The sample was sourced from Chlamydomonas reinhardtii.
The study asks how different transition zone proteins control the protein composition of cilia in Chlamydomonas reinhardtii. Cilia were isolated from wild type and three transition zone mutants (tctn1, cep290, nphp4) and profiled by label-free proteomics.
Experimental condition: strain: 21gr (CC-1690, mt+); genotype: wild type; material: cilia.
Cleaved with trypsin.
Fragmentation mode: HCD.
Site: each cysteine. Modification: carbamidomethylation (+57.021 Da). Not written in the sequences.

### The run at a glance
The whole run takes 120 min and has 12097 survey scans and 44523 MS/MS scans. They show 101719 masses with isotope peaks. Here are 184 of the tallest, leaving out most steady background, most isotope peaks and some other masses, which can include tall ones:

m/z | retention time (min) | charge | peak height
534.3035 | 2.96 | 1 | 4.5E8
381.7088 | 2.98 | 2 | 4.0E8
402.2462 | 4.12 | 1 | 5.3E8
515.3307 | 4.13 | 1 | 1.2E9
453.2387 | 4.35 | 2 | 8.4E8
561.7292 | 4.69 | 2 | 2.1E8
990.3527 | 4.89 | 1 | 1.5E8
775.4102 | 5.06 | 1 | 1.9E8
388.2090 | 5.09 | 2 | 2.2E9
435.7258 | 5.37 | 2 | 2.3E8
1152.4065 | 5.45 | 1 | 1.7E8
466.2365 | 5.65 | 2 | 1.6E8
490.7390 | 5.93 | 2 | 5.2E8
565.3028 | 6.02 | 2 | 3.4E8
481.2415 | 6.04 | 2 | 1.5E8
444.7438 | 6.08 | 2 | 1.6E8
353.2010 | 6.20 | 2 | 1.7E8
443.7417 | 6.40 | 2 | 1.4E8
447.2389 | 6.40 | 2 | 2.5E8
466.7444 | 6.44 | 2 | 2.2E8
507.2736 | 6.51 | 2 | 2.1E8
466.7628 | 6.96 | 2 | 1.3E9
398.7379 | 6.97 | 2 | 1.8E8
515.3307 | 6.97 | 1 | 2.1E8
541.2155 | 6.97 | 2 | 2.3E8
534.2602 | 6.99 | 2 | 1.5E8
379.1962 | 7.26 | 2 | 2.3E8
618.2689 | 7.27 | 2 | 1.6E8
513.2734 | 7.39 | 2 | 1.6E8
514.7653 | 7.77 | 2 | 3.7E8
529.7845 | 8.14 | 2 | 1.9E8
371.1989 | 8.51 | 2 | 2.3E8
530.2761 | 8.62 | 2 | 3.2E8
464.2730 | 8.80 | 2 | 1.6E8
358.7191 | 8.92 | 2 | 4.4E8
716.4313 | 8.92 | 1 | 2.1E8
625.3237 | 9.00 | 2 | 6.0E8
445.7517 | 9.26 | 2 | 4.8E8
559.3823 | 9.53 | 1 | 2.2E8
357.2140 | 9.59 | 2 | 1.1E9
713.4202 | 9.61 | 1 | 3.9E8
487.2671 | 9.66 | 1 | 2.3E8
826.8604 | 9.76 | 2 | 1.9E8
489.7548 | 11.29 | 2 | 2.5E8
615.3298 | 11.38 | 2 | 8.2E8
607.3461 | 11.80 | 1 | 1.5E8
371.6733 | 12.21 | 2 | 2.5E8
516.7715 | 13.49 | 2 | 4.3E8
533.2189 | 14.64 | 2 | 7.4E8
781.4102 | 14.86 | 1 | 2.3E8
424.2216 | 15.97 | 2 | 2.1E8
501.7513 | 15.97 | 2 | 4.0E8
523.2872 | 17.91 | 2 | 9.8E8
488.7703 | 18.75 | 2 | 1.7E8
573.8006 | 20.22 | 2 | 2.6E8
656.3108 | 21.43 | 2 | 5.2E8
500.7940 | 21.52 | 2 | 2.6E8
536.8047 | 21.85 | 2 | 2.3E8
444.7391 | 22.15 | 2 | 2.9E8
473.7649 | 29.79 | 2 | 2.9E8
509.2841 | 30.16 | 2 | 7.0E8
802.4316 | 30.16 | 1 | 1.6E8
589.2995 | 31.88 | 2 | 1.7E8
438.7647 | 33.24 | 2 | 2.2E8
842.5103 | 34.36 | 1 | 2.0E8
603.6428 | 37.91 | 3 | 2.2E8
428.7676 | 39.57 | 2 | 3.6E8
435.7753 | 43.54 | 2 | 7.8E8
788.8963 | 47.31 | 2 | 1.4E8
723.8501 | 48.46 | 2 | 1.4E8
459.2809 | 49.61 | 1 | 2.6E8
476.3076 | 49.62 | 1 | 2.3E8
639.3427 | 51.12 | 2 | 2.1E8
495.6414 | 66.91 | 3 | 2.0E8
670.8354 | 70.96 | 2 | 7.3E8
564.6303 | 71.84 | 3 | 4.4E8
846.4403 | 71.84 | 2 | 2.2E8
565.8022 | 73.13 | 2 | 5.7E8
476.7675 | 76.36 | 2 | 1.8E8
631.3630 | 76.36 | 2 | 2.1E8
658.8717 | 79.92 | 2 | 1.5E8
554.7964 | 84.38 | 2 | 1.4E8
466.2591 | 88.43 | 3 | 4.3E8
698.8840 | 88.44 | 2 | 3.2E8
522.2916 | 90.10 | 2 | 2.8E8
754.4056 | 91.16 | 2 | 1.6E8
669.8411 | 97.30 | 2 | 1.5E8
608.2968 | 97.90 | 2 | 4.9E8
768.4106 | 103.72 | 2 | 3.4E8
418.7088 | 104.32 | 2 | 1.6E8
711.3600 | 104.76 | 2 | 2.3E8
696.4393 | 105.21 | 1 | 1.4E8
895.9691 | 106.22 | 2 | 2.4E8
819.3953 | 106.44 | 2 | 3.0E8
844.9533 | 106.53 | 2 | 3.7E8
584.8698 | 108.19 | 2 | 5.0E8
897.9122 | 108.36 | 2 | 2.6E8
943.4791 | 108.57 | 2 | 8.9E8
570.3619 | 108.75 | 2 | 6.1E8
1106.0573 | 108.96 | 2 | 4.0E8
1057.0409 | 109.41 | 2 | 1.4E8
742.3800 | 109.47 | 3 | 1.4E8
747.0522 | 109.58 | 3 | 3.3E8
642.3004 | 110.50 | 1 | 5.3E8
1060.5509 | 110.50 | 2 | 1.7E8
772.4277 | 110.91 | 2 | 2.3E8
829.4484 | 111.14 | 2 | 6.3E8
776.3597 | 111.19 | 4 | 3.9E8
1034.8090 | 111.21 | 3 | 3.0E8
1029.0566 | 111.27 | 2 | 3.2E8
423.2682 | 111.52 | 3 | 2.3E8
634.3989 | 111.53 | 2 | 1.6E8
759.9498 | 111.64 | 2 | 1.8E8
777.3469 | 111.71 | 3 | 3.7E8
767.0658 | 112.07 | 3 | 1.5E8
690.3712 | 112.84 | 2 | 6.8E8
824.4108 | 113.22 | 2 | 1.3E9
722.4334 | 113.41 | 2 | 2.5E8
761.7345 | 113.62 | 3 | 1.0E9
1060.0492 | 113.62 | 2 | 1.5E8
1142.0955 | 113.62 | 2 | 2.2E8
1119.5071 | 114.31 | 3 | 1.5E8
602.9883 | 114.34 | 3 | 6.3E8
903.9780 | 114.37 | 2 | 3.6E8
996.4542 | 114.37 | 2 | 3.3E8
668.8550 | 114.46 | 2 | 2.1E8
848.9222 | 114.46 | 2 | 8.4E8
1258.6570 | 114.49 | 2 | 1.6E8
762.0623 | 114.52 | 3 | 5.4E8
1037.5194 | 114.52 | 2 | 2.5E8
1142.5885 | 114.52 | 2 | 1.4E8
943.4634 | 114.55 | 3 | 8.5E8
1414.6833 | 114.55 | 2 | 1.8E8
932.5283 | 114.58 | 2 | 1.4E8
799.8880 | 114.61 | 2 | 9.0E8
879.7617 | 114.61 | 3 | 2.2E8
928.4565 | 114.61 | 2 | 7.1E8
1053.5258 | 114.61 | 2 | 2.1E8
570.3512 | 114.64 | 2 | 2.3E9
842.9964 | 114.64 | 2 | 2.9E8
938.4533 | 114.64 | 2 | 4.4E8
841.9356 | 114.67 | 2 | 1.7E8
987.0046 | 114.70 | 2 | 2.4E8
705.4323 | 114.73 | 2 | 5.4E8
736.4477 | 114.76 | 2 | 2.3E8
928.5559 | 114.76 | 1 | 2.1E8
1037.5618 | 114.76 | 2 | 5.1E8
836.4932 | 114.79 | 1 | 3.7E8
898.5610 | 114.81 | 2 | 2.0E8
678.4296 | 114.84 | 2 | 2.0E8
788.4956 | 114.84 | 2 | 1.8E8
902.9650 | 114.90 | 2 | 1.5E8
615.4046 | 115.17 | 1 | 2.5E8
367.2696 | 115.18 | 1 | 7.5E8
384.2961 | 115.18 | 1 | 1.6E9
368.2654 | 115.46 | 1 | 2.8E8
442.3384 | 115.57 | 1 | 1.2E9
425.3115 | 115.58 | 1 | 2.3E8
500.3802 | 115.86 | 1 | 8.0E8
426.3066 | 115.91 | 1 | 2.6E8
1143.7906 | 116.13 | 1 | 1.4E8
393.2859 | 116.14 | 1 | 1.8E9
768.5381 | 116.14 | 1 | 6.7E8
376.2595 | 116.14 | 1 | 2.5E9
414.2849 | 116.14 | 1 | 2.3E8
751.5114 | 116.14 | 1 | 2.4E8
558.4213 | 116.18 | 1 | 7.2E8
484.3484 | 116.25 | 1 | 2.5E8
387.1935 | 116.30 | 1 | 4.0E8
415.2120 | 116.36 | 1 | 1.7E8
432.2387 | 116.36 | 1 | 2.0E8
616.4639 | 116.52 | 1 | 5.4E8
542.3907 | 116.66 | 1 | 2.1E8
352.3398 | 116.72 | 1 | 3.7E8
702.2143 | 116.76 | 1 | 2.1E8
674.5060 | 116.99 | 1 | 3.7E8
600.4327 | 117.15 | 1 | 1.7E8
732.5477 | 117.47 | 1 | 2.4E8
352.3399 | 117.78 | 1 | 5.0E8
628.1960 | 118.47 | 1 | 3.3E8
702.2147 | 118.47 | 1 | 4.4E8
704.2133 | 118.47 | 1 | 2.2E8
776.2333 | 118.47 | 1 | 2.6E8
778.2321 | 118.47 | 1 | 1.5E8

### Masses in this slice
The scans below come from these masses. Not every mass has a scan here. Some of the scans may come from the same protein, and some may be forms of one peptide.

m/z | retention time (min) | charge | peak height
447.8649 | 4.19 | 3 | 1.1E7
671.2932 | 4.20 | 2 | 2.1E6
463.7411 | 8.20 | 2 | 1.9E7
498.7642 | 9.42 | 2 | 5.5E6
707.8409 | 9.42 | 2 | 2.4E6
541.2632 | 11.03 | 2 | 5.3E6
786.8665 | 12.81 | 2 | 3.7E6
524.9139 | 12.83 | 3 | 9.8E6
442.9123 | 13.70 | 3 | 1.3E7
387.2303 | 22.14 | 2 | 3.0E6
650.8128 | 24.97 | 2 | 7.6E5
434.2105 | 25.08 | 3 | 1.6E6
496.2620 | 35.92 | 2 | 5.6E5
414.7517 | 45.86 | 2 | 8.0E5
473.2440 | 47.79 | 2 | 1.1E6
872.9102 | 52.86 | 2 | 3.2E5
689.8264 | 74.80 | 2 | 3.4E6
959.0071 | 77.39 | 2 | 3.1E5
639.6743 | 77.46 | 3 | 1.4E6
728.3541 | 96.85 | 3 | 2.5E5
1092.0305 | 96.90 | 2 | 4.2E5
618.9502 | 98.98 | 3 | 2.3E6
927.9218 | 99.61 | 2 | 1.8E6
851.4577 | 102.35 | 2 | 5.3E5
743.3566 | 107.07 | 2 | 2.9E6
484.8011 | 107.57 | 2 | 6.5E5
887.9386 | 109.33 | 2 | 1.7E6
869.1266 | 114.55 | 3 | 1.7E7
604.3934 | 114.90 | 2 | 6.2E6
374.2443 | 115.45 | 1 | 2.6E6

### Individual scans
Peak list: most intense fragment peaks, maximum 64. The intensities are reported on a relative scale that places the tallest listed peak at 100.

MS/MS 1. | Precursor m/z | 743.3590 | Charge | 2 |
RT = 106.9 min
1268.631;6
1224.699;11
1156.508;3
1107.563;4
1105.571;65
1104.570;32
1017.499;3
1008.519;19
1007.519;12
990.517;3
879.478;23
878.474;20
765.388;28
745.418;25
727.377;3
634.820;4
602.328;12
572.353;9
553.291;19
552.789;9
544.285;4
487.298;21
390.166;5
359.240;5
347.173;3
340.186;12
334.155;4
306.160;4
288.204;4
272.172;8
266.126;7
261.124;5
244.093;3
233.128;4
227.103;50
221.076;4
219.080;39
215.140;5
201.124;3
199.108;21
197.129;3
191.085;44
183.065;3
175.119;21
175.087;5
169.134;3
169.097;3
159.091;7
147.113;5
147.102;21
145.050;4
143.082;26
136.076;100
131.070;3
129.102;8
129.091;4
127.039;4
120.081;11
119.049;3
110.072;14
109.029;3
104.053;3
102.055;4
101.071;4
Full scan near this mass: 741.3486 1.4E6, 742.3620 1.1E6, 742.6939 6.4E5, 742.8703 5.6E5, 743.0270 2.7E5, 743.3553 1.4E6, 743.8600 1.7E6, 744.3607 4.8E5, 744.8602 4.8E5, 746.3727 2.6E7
Explained peaks:
101.07 imm Q
102.06 imm E
104.05 imm M
136.08 imm Y
175.12 y1
191.09 a2
199.11 internal PE-CO
219.08 b2
227.10 internal PE
233.13 internal YP-CO
244.09 internal DQ
261.12 internal YP
288.20 y2
340.19 internal PEI
359.24 y3
390.17 internal YPE
487.30 y4
552.79 y9++
602.33 y5
765.39 y6
878.47 y7
1007.52 y8
1104.57 y9
Best candidate: SMYPEIYDQALR
Confidence: 99%

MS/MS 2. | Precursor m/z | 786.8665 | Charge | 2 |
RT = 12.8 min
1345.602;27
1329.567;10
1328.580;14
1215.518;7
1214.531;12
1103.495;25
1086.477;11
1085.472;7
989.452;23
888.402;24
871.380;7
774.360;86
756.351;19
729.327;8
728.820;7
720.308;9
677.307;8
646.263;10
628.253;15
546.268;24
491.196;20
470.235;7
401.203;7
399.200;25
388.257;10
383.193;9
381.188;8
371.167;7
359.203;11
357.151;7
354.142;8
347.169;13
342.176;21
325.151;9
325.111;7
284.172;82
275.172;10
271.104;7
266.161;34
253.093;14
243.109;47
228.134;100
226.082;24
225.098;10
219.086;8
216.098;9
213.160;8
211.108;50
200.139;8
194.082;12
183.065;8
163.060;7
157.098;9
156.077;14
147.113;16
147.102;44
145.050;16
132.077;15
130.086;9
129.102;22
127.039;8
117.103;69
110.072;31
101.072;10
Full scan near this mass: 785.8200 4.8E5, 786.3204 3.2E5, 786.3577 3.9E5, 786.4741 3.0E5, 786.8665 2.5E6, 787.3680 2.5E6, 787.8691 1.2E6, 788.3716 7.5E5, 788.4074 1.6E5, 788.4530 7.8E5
Explained peaks:
101.07 imm Q
110.07 imm H
129.10 y1-H2O
130.09 y1-NH3
147.11 y1
200.14 a2
211.11 b2-NH3
216.10 internal NT
225.10 internal DH-CO
228.13 b2
243.11 internal QN
253.09 internal DH
266.16 y2-H2O
284.17 y2
325.15 b3-NH3
342.18 b3
357.15 internal NQN
371.17 internal QNQ
381.19 y3-H2O
399.20 y3
470.24 b4
491.20 internal PMFD
546.27 y4
628.25 internal PMFDH
677.31 y5
728.82 y12-NH3++
729.33 y12-NH3++ iso1
756.35 y6-H2O
774.36 y6
871.38 y7-NH3
888.40 y7
989.45 y8
1086.48 y9-NH3
1103.50 y9
1214.53 y10-NH3
1328.58 y11-NH3
1345.60 y11
Best candidate: VQNQNTNPMFDHK
Confidence: 99%

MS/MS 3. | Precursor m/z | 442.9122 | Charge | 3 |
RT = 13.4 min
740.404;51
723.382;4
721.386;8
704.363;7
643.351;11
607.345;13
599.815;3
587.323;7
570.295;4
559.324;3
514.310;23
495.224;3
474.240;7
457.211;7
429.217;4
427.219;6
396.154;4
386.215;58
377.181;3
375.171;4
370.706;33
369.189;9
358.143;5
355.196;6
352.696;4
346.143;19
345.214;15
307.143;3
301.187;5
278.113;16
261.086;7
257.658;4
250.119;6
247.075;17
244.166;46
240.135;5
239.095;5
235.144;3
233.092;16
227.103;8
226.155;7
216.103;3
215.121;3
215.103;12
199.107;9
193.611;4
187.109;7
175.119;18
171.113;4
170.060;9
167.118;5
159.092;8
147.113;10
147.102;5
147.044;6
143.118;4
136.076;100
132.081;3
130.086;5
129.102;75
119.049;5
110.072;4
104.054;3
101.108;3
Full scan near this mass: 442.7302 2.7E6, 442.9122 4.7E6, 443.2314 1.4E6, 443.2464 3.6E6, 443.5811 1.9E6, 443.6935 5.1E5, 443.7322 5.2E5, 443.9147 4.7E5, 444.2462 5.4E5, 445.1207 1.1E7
Explained peaks:
101.11 a1
104.05 imm M
175.12 y1
193.61 y3++
257.66 y4++
346.14 internal MDV
355.20 internal PEK
358.14 b3-NH3
369.19 y3-NH3
370.71 y6++
375.17 b3
386.22 y3
457.21 b4-NH3
474.24 b4
514.31 y4
559.32 a5
570.30 b5-NH3
587.32 b5
599.82 y10++
643.35 y5
723.38 y6-NH3
740.40 y6
Best candidate: KMDVLPEKPNR
Confidence: 99%

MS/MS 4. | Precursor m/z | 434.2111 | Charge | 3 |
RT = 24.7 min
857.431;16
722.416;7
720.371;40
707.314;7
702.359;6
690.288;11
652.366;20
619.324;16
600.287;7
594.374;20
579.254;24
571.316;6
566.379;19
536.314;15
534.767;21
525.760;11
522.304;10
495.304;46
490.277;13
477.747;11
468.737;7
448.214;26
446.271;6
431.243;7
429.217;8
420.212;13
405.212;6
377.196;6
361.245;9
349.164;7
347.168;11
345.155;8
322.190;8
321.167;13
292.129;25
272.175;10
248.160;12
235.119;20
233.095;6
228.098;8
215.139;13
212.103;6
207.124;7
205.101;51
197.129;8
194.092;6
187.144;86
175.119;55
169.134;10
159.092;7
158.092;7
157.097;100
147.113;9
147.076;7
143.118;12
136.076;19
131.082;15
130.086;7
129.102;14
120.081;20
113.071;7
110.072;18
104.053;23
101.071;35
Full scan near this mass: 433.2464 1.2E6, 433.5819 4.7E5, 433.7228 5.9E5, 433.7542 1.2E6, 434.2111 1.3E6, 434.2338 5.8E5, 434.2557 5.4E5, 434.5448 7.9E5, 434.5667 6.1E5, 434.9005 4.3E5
Explained peaks:
104.05 imm M
110.07 imm H
158.09 y1-NH3
175.12 y1
205.10 a2
212.10 internal GGP
233.10 b2
349.16 internal GGPH
377.20 y3
420.21 y7-H2O++
429.22 y7++
468.74 y8-H2O++
477.75 y8++
490.28 y4
525.76 y10-H2O++
534.77 y10++
600.29 y11++
619.32 y5
702.36 y6-H2O
720.37 y6
857.43 y7
Best candidate: TMGGPHTELAMR
Confidence: 99%
Looks chimeric with: RPALGVQMTGDR/3 at m/z 434.23, with y3 347.17, y4 448.21, b5 495.30, y5 579.25, b6 594.37, y6 707.31

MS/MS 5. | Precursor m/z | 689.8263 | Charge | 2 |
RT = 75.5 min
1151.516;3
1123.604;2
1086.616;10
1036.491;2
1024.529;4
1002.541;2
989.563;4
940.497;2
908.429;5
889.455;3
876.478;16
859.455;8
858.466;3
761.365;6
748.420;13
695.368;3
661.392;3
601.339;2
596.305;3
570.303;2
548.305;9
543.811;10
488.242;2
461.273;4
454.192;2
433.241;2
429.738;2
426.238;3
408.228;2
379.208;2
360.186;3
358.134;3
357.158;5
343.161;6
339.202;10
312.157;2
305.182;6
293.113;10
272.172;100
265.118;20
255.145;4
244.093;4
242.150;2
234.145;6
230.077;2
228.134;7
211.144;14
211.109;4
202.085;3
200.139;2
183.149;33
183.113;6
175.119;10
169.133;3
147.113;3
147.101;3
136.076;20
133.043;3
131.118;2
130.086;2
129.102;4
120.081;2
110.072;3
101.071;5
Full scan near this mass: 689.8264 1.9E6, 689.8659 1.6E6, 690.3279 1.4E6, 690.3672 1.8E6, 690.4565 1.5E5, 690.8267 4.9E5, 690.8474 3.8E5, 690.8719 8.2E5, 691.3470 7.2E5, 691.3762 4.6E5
Explained peaks:
101.07 imm Q
120.08 imm F
133.04 imm C(cam)
175.12 y1
200.14 a2
211.11 b2-NH3
228.13 b2
255.15 y2-NH3
272.17 y2
343.16 b3
358.13 internal NDQ
454.19 b4-NH3
488.24 y4
761.37 y6
908.43 y7
1036.49 y8
1151.52 y9
Best candidate: LNDQFCITDPR
Confidence: 99%
Looks chimeric with: YEPIQSISGVASK/2 at m/z 689.87, with y1 147.11, y2 234.15, b2 293.11, y3 305.18, y5 461.27, y6 548.31, y7 661.39, y8 748.42, y9 876.48, y10 989.56, y11 1086.62

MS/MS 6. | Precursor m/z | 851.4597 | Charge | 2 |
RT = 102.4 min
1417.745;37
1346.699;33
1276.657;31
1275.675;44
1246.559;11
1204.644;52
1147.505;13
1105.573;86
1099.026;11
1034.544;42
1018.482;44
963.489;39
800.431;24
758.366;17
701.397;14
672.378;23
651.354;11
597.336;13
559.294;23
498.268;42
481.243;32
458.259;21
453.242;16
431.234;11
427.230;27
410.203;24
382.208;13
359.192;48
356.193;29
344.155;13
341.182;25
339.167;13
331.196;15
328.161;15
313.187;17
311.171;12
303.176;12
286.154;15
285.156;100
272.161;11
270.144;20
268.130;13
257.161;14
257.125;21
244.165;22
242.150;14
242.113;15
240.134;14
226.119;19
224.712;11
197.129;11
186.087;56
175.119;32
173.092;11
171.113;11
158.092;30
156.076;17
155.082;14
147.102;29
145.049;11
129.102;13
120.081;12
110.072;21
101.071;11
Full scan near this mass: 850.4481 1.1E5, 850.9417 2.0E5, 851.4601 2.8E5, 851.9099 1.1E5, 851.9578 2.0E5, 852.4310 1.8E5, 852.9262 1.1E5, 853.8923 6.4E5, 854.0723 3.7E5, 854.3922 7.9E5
Explained peaks:
101.07 imm Q
158.09 a2
171.11 internal AV
175.12 y1
186.09 b2
242.15 internal QL
257.13 internal QQ
257.16 a3
268.13 b3-NH3
285.16 b3
286.15 y2-NH3
303.18 y2
313.19 internal AVAA
339.17 b4-NH3
356.19 b4
410.20 b5-NH3
427.23 b5
431.23 y3
481.24 b6-NH3
498.27 b6
559.29 y4
597.34 b7
651.35 b8-NH3
672.38 y5
800.43 y6
963.49 y7
1034.54 y8
1105.57 y9
1204.64 y10
1275.68 y11
1346.70 y12
1417.75 y13
Best candidate: NAVAAAVAAYQLQQQR
Confidence: 99%

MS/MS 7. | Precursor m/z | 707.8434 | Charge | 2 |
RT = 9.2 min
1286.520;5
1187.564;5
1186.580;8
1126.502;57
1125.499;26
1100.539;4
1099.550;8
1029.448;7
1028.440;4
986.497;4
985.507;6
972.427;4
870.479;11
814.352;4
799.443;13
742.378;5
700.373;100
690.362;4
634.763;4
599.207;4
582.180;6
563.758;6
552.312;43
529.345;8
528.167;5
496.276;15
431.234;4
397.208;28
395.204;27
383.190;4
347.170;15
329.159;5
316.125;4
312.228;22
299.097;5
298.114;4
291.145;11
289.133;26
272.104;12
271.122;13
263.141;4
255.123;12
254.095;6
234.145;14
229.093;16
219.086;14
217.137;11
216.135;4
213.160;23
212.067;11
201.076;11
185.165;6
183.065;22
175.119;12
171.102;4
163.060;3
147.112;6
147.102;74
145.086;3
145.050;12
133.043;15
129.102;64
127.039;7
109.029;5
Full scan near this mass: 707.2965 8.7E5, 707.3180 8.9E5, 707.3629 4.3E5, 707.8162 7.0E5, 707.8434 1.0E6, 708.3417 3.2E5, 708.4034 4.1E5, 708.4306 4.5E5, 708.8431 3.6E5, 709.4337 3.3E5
Explained peaks:
175.12 y1
212.07 b2-NH3
229.09 b2
298.11 b3-H2O
299.10 b3-NH3
316.13 b3
383.19 internal DAVP
431.23 y5
528.17 b5-NH3
599.21 b6-NH3
700.37 y8
799.44 y9
870.48 y10
985.51 y11
1099.55 y12
1126.50 b12
1186.58 y13
Best candidate: NNSNDAVPATAAGGR
Confidence: 90%

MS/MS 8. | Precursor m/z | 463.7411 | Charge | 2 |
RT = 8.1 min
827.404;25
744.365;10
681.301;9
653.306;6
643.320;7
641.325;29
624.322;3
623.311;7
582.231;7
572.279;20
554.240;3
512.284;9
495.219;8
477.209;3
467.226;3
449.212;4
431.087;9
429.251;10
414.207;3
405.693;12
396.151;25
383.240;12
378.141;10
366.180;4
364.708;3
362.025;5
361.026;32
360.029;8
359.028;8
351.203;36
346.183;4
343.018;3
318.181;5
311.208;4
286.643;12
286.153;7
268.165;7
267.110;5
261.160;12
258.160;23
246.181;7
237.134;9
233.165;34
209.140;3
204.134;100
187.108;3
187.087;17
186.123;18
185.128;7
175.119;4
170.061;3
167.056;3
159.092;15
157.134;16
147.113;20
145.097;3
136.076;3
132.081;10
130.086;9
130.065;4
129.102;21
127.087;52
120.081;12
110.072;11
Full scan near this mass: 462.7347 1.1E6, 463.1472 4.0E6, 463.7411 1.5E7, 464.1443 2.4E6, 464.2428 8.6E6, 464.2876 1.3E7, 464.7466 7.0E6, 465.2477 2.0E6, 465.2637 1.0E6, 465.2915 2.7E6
Explained peaks:
110.07 imm H
129.10 y1-H2O
130.09 y1-NH3
147.11 y1
159.09 imm W
246.18 y2
258.16 a2
286.15 b2
366.18 internal EHV
378.14 internal EEH-H2O
383.24 y3
396.15 internal EEH
405.69 y6-NH3++
414.21 y6++
495.22 internal EEHV
512.28 y4
582.23 internal WEEH
623.31 y5-H2O
641.33 y5
653.31 a5
681.30 b5
827.40 y6
Best candidate: VWEEHVK
Confidence: 99%

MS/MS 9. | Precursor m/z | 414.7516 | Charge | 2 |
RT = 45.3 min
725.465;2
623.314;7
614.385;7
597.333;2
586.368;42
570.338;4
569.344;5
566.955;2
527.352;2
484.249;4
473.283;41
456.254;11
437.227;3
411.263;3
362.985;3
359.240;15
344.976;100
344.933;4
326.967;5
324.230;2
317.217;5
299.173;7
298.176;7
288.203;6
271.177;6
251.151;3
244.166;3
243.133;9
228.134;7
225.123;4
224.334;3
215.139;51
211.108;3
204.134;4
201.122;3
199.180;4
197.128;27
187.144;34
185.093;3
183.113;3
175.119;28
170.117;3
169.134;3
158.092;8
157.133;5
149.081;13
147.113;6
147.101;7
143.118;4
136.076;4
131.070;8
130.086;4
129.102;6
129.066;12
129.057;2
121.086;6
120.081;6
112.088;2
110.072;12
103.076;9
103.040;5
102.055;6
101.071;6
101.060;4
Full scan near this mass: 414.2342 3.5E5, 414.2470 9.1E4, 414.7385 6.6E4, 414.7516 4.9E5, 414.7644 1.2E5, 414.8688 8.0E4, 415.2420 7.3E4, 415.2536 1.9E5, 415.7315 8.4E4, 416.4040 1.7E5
Explained peaks:
102.06 a1
112.09 imm R-NH3
158.09 y1-NH3
175.12 y1
215.14 a2
225.12 b2-H2O
243.13 b2
271.18 y2-NH3
288.20 y2
299.17 internal LNA
359.24 y3
456.25 y4-NH3
473.28 y4
569.34 y5-NH3
586.37 y5
Best candidate: EILNALR
Confidence: 90%

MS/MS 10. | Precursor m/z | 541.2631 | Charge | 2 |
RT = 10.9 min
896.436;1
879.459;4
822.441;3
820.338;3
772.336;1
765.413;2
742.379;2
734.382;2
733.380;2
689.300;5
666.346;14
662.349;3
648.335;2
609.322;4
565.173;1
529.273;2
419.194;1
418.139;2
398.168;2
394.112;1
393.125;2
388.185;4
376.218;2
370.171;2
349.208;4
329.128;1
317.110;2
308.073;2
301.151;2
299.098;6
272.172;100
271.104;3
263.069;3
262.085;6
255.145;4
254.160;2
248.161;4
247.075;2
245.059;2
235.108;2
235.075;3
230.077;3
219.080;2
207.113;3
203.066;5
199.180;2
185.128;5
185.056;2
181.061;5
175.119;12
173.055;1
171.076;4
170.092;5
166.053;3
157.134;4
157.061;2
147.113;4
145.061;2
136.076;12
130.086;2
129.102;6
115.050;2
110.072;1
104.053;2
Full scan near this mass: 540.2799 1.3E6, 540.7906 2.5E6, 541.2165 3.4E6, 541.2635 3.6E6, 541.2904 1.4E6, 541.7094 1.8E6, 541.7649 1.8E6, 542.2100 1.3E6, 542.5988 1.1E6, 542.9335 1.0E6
Explained peaks:
129.10 y1-H2O
130.09 y1-NH3
136.08 imm Y
147.11 y1
185.06 b2-H2O
203.07 b2
230.08 internal N[Deamidated]GG
248.16 y2
299.10 b4-H2O
317.11 b4
349.21 y3
398.17 b5-H2O
419.19 internal GPYT
609.32 y5
648.34 y6-H2O
666.35 y6
765.41 y7
822.44 y8
879.46 y9
Best candidate: SN[Deamidated]GGVGPYTTK
Confidence: 98%

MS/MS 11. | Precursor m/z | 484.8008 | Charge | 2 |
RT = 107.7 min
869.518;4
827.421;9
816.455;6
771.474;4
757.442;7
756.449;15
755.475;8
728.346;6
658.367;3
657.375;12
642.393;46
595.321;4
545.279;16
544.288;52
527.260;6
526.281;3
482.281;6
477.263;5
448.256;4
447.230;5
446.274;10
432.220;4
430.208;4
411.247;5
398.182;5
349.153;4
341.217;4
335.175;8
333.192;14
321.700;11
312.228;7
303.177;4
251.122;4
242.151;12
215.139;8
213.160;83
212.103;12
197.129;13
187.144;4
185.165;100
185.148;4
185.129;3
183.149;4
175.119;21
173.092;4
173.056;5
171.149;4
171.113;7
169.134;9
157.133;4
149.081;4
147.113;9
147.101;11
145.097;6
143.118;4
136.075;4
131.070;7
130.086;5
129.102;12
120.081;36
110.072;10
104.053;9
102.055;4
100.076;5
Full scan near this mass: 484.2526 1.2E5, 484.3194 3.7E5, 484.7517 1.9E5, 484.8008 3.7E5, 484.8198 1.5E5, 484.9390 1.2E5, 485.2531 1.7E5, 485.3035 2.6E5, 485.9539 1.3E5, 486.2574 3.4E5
Explained peaks:
129.10 y1-H2O
130.09 y1-NH3
147.11 y1
185.17 a2
212.10 internal PN
213.16 b2
312.23 b3
333.19 y2
398.18 internal PNW
430.21 y3-NH3
527.26 y4-NH3
544.29 y4
657.38 y5
869.52 y7
Best candidate: VLVLPNWK
Confidence: 99%

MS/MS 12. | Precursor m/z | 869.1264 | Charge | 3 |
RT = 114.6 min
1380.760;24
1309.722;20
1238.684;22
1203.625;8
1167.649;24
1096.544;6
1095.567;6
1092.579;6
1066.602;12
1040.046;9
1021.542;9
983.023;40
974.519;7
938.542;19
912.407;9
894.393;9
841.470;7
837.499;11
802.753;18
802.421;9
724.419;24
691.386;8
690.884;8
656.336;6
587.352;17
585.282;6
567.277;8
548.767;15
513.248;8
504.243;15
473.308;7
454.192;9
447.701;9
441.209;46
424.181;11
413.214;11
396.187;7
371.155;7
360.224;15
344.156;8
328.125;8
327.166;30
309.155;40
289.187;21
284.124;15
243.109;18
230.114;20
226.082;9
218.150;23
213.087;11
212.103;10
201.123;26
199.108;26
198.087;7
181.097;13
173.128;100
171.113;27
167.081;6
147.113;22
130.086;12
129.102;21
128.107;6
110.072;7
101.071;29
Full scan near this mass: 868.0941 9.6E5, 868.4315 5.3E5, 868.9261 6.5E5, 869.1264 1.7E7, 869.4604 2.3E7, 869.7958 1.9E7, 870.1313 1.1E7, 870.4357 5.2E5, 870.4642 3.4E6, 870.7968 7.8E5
Explained peaks:
101.07 imm Q
110.07 imm H
129.10 y1-H2O
130.09 y1-NH3
147.11 y1
171.11 internal PT-CO
173.13 a2
181.10 internal PT-H2O
199.11 internal PT
201.12 b2
212.10 internal NP
213.09 internal PD
218.15 y2
230.11 internal TQ
243.11 internal QN
284.12 internal PDA
289.19 y3
309.16 internal PTQ-H2O
327.17 internal PTQ
344.16 internal TQN
360.22 y4
371.16 internal PDAS
441.21 internal PTQN
473.31 y5
587.35 y6
690.88 y14++
691.39 y14++ iso1
802.42 y24+++
802.75 y24+++ iso1
837.50 y8
841.47 y17++
938.54 y9
974.52 y20-NH3++
983.02 y20++
1040.05 y21++
1066.60 y10
1095.57 y22-NH3++
1167.65 y11
1238.68 y12
1309.72 y13
1380.76 y14
Best candidate: TVPTQNPDASTIAAATQTLHNLAAAK
Confidence: 99%

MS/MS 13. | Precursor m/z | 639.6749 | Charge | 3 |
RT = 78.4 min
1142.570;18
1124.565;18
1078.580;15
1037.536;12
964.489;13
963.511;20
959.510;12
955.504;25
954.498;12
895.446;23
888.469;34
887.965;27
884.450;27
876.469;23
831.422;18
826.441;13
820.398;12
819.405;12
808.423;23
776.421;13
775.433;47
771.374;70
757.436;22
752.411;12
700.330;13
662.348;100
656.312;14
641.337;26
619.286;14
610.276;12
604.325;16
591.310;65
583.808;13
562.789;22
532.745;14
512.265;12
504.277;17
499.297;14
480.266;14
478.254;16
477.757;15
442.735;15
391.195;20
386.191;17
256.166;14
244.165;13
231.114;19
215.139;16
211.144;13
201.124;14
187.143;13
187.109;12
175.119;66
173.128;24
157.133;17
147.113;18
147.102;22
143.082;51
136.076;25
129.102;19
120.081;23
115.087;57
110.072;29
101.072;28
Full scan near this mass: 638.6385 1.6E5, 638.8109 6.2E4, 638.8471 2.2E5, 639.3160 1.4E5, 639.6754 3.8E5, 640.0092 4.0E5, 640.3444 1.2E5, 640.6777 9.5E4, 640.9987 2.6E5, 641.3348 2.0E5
Explained peaks:
101.07 imm Q
115.09 a2
143.08 b2
173.13 internal LS-CO
175.12 y1
187.14 internal TL-CO
201.12 internal LS
215.14 internal TL
256.17 b3
391.20 y3
477.76 b9++
478.25 b9++ iso1
499.30 b5
504.28 y4
512.27 b10-H2O++
562.79 b11-H2O++
591.31 y5
662.35 y6
775.43 y7
808.42 b8-H2O
826.44 b8
831.42 y15++
876.47 y8
887.97 y16++
888.47 y16++ iso1
954.50 b9
963.51 y9
1124.57 b11-H2O
1142.57 b11
Best candidate: AALSRPETQSTLASLTDR
Confidence: 99%

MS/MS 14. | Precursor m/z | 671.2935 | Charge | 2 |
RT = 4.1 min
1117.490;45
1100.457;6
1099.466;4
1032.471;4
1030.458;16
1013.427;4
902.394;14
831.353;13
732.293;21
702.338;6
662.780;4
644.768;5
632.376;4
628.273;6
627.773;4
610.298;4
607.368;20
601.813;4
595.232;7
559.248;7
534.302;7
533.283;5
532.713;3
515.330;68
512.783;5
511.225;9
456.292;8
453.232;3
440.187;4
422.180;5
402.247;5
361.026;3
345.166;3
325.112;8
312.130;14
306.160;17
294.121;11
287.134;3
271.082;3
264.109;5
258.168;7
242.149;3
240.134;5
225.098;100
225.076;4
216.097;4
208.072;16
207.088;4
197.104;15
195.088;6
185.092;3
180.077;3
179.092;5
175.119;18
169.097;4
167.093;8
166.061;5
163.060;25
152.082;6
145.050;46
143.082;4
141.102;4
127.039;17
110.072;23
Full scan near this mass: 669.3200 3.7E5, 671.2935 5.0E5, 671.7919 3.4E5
Explained peaks:
110.07 imm H
175.12 y1
197.10 a2
207.09 b2-H2O
216.10 internal SQ
225.10 b2
287.13 internal SQA
294.12 b3-H2O
306.16 y2
312.13 b3
422.18 b4-H2O
440.19 b4
511.23 b5
559.25 y9++
595.23 y4
610.30 b6
627.77 y10++
662.78 precursor-NH3++
732.29 y5
831.35 y6
902.39 y7
1013.43 y8-NH3
1030.46 y8
1099.47 y9-H2O
1100.46 y9-NH3
1117.49 y9
Best candidate: SHSQAVHCEMR
Confidence: 99%

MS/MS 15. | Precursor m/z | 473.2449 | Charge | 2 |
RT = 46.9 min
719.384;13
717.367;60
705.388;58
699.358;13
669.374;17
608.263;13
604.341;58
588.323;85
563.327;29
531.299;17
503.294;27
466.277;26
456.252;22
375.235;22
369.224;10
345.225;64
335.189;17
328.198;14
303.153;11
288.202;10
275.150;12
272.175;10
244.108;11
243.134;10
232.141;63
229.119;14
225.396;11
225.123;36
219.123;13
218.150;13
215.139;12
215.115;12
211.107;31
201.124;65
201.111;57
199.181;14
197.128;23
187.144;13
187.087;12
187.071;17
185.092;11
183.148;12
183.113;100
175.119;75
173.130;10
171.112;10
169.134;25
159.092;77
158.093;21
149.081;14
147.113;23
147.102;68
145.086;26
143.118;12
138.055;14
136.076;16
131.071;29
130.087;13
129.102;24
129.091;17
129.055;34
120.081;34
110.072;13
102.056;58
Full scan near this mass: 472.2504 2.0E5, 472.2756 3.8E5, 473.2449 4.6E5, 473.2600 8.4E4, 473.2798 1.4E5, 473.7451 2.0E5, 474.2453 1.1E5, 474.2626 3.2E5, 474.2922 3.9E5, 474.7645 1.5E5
Explained peaks:
102.06 a1
158.09 y1-NH3
159.09 imm W
175.12 y1
201.12 a2
211.11 b2-H2O
215.12 y2-NH3
229.12 b2
232.14 y2
328.20 y3-NH3
345.23 y3
531.30 y4
588.32 y5
699.36 y6-H2O
717.37 y6
Best candidate: EVEGWLGR
Confidence: 99%

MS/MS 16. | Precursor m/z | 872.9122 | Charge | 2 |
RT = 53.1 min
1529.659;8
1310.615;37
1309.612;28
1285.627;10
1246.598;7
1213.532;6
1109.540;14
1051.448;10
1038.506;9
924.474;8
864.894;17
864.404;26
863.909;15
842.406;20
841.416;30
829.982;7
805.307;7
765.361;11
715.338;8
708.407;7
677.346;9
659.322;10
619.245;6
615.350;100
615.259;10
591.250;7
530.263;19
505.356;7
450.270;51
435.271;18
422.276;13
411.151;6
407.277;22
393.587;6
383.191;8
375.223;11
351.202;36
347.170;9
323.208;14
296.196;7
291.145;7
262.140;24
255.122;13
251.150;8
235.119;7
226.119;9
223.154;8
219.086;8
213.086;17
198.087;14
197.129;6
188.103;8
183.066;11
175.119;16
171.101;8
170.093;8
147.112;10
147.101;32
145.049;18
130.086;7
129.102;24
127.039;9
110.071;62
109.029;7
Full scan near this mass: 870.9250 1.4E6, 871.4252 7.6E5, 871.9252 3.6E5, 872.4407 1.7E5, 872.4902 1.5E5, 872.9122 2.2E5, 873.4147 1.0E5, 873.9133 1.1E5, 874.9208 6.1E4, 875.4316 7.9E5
Explained peaks:
110.07 imm H
129.10 y1-H2O
130.09 y1-NH3
147.11 y1
188.10 a2
198.09 b2-H2O
262.14 y2
375.22 y3
411.15 b4-NH3
619.25 b6-NH3
659.32 y12++
677.35 y6
765.36 y14++
805.31 b8-NH3
863.91 precursor-H2O++
864.40 precursor-H2O++ iso1
1038.51 y9
1051.45 b10-NH3
1109.54 y10
1246.60 y11
Best candidate: QSPDAHADFVNSTLDK
Confidence: 99%

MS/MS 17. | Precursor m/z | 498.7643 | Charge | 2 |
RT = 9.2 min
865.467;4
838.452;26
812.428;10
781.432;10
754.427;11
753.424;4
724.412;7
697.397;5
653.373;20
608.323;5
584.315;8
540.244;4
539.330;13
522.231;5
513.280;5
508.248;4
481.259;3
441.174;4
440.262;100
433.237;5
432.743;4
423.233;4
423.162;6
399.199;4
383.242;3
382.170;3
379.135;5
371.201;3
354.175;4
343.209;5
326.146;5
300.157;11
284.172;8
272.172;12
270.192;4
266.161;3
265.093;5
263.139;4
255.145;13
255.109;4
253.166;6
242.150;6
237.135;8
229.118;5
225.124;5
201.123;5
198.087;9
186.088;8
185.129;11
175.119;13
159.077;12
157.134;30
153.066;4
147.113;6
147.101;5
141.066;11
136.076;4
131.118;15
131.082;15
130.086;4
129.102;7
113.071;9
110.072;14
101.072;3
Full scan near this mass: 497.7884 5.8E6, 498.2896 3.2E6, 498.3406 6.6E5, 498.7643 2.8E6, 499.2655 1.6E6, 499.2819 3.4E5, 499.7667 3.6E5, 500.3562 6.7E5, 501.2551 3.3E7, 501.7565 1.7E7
Explained peaks:
131.08 a2
141.07 b2-H2O
159.08 b2
175.12 y1
186.09 internal AN
198.09 b3-H2O
255.11 b4-H2O
255.15 y2-NH3
272.17 y2
326.15 b5-H2O
343.21 y3
423.23 y4-NH3
440.26 y4
441.17 b6-NH3
539.33 y5
540.24 b7-NH3
653.37 y6
724.41 y7
781.43 y8
838.45 y9
Best candidate: GTGGANVPAPR
Confidence: 99%

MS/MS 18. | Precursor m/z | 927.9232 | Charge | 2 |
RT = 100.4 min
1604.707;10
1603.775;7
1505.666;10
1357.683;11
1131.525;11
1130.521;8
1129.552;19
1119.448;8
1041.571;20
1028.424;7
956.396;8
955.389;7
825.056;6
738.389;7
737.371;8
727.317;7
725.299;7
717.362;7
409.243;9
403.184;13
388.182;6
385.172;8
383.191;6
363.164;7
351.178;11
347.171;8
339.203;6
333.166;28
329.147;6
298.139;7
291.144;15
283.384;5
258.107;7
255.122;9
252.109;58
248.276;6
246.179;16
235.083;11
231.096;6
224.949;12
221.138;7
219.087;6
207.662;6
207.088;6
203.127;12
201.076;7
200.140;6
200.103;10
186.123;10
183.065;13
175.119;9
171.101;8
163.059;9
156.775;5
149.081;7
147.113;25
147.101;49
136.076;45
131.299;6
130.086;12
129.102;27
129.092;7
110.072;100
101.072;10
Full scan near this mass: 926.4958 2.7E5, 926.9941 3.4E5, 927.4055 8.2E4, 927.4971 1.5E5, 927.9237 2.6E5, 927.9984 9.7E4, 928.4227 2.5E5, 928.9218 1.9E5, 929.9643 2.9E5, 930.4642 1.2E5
Explained peaks:
101.07 imm Q
110.07 imm H
129.10 y1-H2O
130.09 y1-NH3
136.08 imm Y
147.11 y1
200.10 internal AQ
231.10 internal TE
235.08 b2-NH3
246.18 y2
252.11 b2
258.11 internal QE
329.15 internal AQE
333.17 b3-H2O
351.18 b3
363.16 internal YAQ
409.24 y3
725.30 b6
737.37 y6
955.39 b8
956.40 b8 iso1
1130.52 y9
Best candidate: HNVCDVTEYAQEYVK
Confidence: 99%

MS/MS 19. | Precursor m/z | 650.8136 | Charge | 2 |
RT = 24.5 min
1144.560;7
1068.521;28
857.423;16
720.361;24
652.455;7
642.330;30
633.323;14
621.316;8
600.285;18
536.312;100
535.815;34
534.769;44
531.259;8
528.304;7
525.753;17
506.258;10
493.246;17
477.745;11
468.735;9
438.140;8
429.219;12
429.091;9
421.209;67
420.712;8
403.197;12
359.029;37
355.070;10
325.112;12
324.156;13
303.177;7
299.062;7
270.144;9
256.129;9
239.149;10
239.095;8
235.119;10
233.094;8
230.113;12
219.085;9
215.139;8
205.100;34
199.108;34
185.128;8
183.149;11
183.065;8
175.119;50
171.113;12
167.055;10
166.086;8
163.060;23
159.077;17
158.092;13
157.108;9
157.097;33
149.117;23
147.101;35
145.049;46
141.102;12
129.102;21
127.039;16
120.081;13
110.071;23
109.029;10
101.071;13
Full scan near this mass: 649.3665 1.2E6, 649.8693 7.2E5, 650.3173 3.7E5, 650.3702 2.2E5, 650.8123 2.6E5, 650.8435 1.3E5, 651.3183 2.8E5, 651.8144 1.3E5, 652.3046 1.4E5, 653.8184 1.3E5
The same neutral mass as scan 4, at another charge and at about the same time. The peaks in common include scan 4's b2, y1, y6, y7, y7++, y8++, y10++ and y11++.
Explained peaks:
110.07 imm H
157.11 y1-H2O
158.09 y1-NH3
175.12 y1
205.10 a2
233.09 b2
420.71 y7-NH3++
429.22 y7++
468.74 y8-H2O++
477.75 y8++
506.26 y9++
525.75 y10-H2O++
534.77 y10++
600.29 y11++
720.36 y6
857.42 y7
1068.52 y10
Best candidate: TMGGPHTELAMR
Confidence: 99%

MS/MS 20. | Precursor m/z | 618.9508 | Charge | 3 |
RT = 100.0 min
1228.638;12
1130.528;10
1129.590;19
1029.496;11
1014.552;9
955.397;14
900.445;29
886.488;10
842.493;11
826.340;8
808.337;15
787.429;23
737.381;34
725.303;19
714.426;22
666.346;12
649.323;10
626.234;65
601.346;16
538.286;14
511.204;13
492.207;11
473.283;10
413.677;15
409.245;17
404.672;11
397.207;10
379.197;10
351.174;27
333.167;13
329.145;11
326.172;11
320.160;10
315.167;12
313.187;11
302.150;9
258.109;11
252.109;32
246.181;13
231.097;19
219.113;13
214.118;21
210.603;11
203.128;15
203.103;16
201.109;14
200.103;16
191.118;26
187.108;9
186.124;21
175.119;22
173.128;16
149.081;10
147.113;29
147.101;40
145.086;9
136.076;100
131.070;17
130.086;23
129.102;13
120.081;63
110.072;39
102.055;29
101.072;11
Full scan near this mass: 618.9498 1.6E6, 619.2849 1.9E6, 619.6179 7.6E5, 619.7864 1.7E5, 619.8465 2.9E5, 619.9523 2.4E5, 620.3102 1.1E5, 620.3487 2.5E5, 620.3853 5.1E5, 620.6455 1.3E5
The same neutral mass as scan 18, at another charge and at about the same time. The peaks in common include scan 18's b3, b6, b8, y1, y2, y3, y6 and y9.
Explained peaks:
101.07 imm Q
102.06 imm E
110.07 imm H
129.10 y1-H2O
130.09 y1-NH3
136.08 imm Y
147.11 y1
186.12 internal NV-CO
200.10 internal AQ
203.10 internal TE-CO
214.12 internal NV
231.10 internal TE
246.18 y2
252.11 b2
258.11 internal QE
329.15 internal AQE
333.17 b3-H2O
351.17 b3
404.67 b7-H2O++
409.25 y3
413.68 b7++
492.21 internal EYAQ
511.20 b4
538.29 y4
626.23 b5
649.32 y5-NH3
666.35 y5
725.30 b6
737.38 y6
808.34 b7-H2O
826.34 b7
900.45 y7
955.40 b8
1029.50 y8
1130.53 y9
Best candidate: HNVCDVTEYAQEYVK
Confidence: 99%

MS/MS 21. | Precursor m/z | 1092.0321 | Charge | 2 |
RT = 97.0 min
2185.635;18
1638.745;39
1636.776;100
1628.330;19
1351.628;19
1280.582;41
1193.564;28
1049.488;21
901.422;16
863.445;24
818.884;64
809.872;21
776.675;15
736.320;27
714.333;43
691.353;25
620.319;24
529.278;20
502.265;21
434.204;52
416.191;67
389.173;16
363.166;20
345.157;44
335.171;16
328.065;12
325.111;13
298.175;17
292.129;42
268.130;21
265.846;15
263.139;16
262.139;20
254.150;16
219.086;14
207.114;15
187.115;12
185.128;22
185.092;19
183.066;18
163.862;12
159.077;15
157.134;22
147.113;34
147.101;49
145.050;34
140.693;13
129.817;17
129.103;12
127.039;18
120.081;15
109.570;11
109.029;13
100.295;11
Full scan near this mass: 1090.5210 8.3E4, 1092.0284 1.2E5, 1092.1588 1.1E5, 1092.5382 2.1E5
Explained peaks:
120.08 imm F
129.10 y1-H2O
147.11 y1
157.13 a2
185.13 b2
254.15 b3-H2O
262.14 y2
292.13 internal SFG
363.17 internal SFGA
529.28 b6-H2O
620.32 y6
691.35 y7
809.87 y18-H2O++
818.88 y18++
863.45 y9
1193.56 y13
1280.58 y14
1351.63 y15
1636.78 y18
Best candidate: AISFGAPSTASGSADATAGSITDK
Confidence: 90%

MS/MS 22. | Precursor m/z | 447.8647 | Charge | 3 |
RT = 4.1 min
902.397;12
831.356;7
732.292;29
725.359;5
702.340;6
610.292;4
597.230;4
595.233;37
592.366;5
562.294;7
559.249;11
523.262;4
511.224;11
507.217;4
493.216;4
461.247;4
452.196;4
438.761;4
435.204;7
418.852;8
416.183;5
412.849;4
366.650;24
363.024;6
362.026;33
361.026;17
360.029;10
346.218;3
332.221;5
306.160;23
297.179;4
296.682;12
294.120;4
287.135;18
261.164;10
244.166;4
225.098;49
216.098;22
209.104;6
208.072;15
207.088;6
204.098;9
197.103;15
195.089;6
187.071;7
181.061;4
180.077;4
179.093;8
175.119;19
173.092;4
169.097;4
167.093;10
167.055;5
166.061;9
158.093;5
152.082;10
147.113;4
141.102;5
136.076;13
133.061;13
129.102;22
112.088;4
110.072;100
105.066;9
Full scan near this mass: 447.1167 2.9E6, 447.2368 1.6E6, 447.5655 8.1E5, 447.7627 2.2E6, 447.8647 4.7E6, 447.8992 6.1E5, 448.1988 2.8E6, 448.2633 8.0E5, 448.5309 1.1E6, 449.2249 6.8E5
The same neutral mass as scan 14, at another charge and at about the same time. Recurring here: scan 14's b6, y1, y2, y4, y5, y6, y7 and y9++.
Explained peaks:
110.07 imm H
112.09 imm R-NH3
158.09 y1-NH3
175.12 y1
197.10 a2
207.09 b2-H2O
216.10 internal SQ
225.10 b2
287.14 internal SQA
294.12 b3-H2O
306.16 y2
366.65 y5++
416.18 y6++
418.85 y10+++
435.20 y3
493.22 b5-H2O
507.22 y8-NH3++
511.22 b5
559.25 y9++
595.23 y4
610.29 b6
732.29 y5
831.36 y6
902.40 y7
Best candidate: SHSQAVHCEMR
Confidence: 99%

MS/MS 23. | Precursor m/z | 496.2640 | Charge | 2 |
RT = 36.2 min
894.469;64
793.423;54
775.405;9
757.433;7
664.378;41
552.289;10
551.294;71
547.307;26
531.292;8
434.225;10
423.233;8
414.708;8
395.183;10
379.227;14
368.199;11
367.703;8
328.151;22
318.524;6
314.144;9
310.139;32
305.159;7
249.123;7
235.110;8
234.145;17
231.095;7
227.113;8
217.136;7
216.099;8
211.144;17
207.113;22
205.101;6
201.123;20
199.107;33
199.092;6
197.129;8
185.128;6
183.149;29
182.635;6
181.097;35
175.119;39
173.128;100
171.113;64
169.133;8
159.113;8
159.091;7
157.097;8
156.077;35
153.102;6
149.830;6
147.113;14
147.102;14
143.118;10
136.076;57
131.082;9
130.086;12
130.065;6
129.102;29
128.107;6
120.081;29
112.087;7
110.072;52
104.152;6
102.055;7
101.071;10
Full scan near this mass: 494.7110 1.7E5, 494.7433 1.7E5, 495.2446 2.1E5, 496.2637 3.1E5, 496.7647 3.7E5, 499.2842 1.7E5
Explained peaks:
102.06 imm E
112.09 imm R-NH3
120.08 imm F
171.11 a2
175.12 y1
181.10 b2-H2O
199.11 b2
231.10 internal TE
249.12 internal TF
305.16 y2-NH3
310.14 b3-H2O
328.15 b3
423.23 y3
551.29 y5
664.38 y6
775.41 y7-H2O
793.42 y7
894.47 y8
Best candidate: PTELGATFR
Confidence: 99%

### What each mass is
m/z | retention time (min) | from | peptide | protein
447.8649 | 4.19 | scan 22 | SHSQAVHCEMR | Flagellar associated protein (A0A2K3CT22)
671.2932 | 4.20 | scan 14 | SHSQAVHCEMR | Flagellar associated protein (A0A2K3CT22)
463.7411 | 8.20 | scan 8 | VWEEHVK | fap144
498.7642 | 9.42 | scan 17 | GTGGANVPAPR | Flagellar associated protein (A0A2K3CT22)
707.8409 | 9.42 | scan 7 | NNSNDAVPATAAGGR | Flagellar associated protein (A0A2K3CT22)
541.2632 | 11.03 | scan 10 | SN[Deamidated]GGVGPYTTK | fap144
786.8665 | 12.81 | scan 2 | VQNQNTNPMFDHK | fap144
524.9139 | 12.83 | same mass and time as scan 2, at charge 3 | VQNQNTNPMFDHK | fap144
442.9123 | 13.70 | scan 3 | KMDVLPEKPNR | fap144
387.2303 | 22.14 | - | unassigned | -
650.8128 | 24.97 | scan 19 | TMGGPHTELAMR | Flagellar associated protein (A0A2K3CT22)
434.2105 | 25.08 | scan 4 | TMGGPHTELAMR | Flagellar associated protein (A0A2K3CT22)
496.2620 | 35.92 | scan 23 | PTELGATFR | Flagellar associated protein (A0A2K3CT22)
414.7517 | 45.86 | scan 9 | EILNALR | Flagellar associated protein (A0A2K3CT22)
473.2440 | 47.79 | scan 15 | EVEGWLGR | Flagellar associated protein (A0A2K3CT22)
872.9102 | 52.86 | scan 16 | QSPDAHADFVNSTLDK | Flagellar associated protein (A0A2K3CT22)
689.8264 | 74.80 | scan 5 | LNDQFCITDPR | fap144
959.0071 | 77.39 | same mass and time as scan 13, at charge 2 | AALSRPETQSTLASLTDR | Flagellar associated protein (A0A2K3CT22)
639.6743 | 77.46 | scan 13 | AALSRPETQSTLASLTDR | Flagellar associated protein (A0A2K3CT22)
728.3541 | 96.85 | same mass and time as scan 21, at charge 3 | AISFGAPSTASGSADATAGSITDK | Flagellar associated protein (A0A2K3CT22)
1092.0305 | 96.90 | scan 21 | AISFGAPSTASGSADATAGSITDK | Flagellar associated protein (A0A2K3CT22)
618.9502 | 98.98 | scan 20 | HNVCDVTEYAQEYVK | fap144
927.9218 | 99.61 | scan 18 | HNVCDVTEYAQEYVK | fap144
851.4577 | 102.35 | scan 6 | NAVAAAVAAYQLQQQR | Flagellar associated protein (A0A2K3CT22)
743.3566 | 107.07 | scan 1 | SMYPEIYDQALR | Flagellar associated protein (A0A2K3CT22)
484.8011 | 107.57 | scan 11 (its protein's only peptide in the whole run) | VLVLPNWK | Glyoxal or galactose oxidase (A0A2K3CTA9) (rests on one peptide)
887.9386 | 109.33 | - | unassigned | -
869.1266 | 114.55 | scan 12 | TVPTQNPDASTIAAATQTLHNLAAAK | fap144
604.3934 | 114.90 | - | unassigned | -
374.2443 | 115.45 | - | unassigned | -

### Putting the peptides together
- Scans 1, 4, 6, 7, 9, 13, 14, 15, 16, 17, 19, 21, 22 and 23: 12 peptides of Flagellar associated protein (CHLRE_16g654150v5, A0A2K3CT22). These scans cover residues 2-10, 17-24, 48-63, 101-118, 147-161, 177-216, 250-261, 356-362, 375-385, 404-415 and 472-482 of its 699 residues.
- Scans 2, 3, 5, 8, 10, 12, 18 and 20: 7 peptides of Flagellar associated protein (fap144, A8JG37). These scans cover residues 16-22, 30-77 and 103-141 of its 144 residues.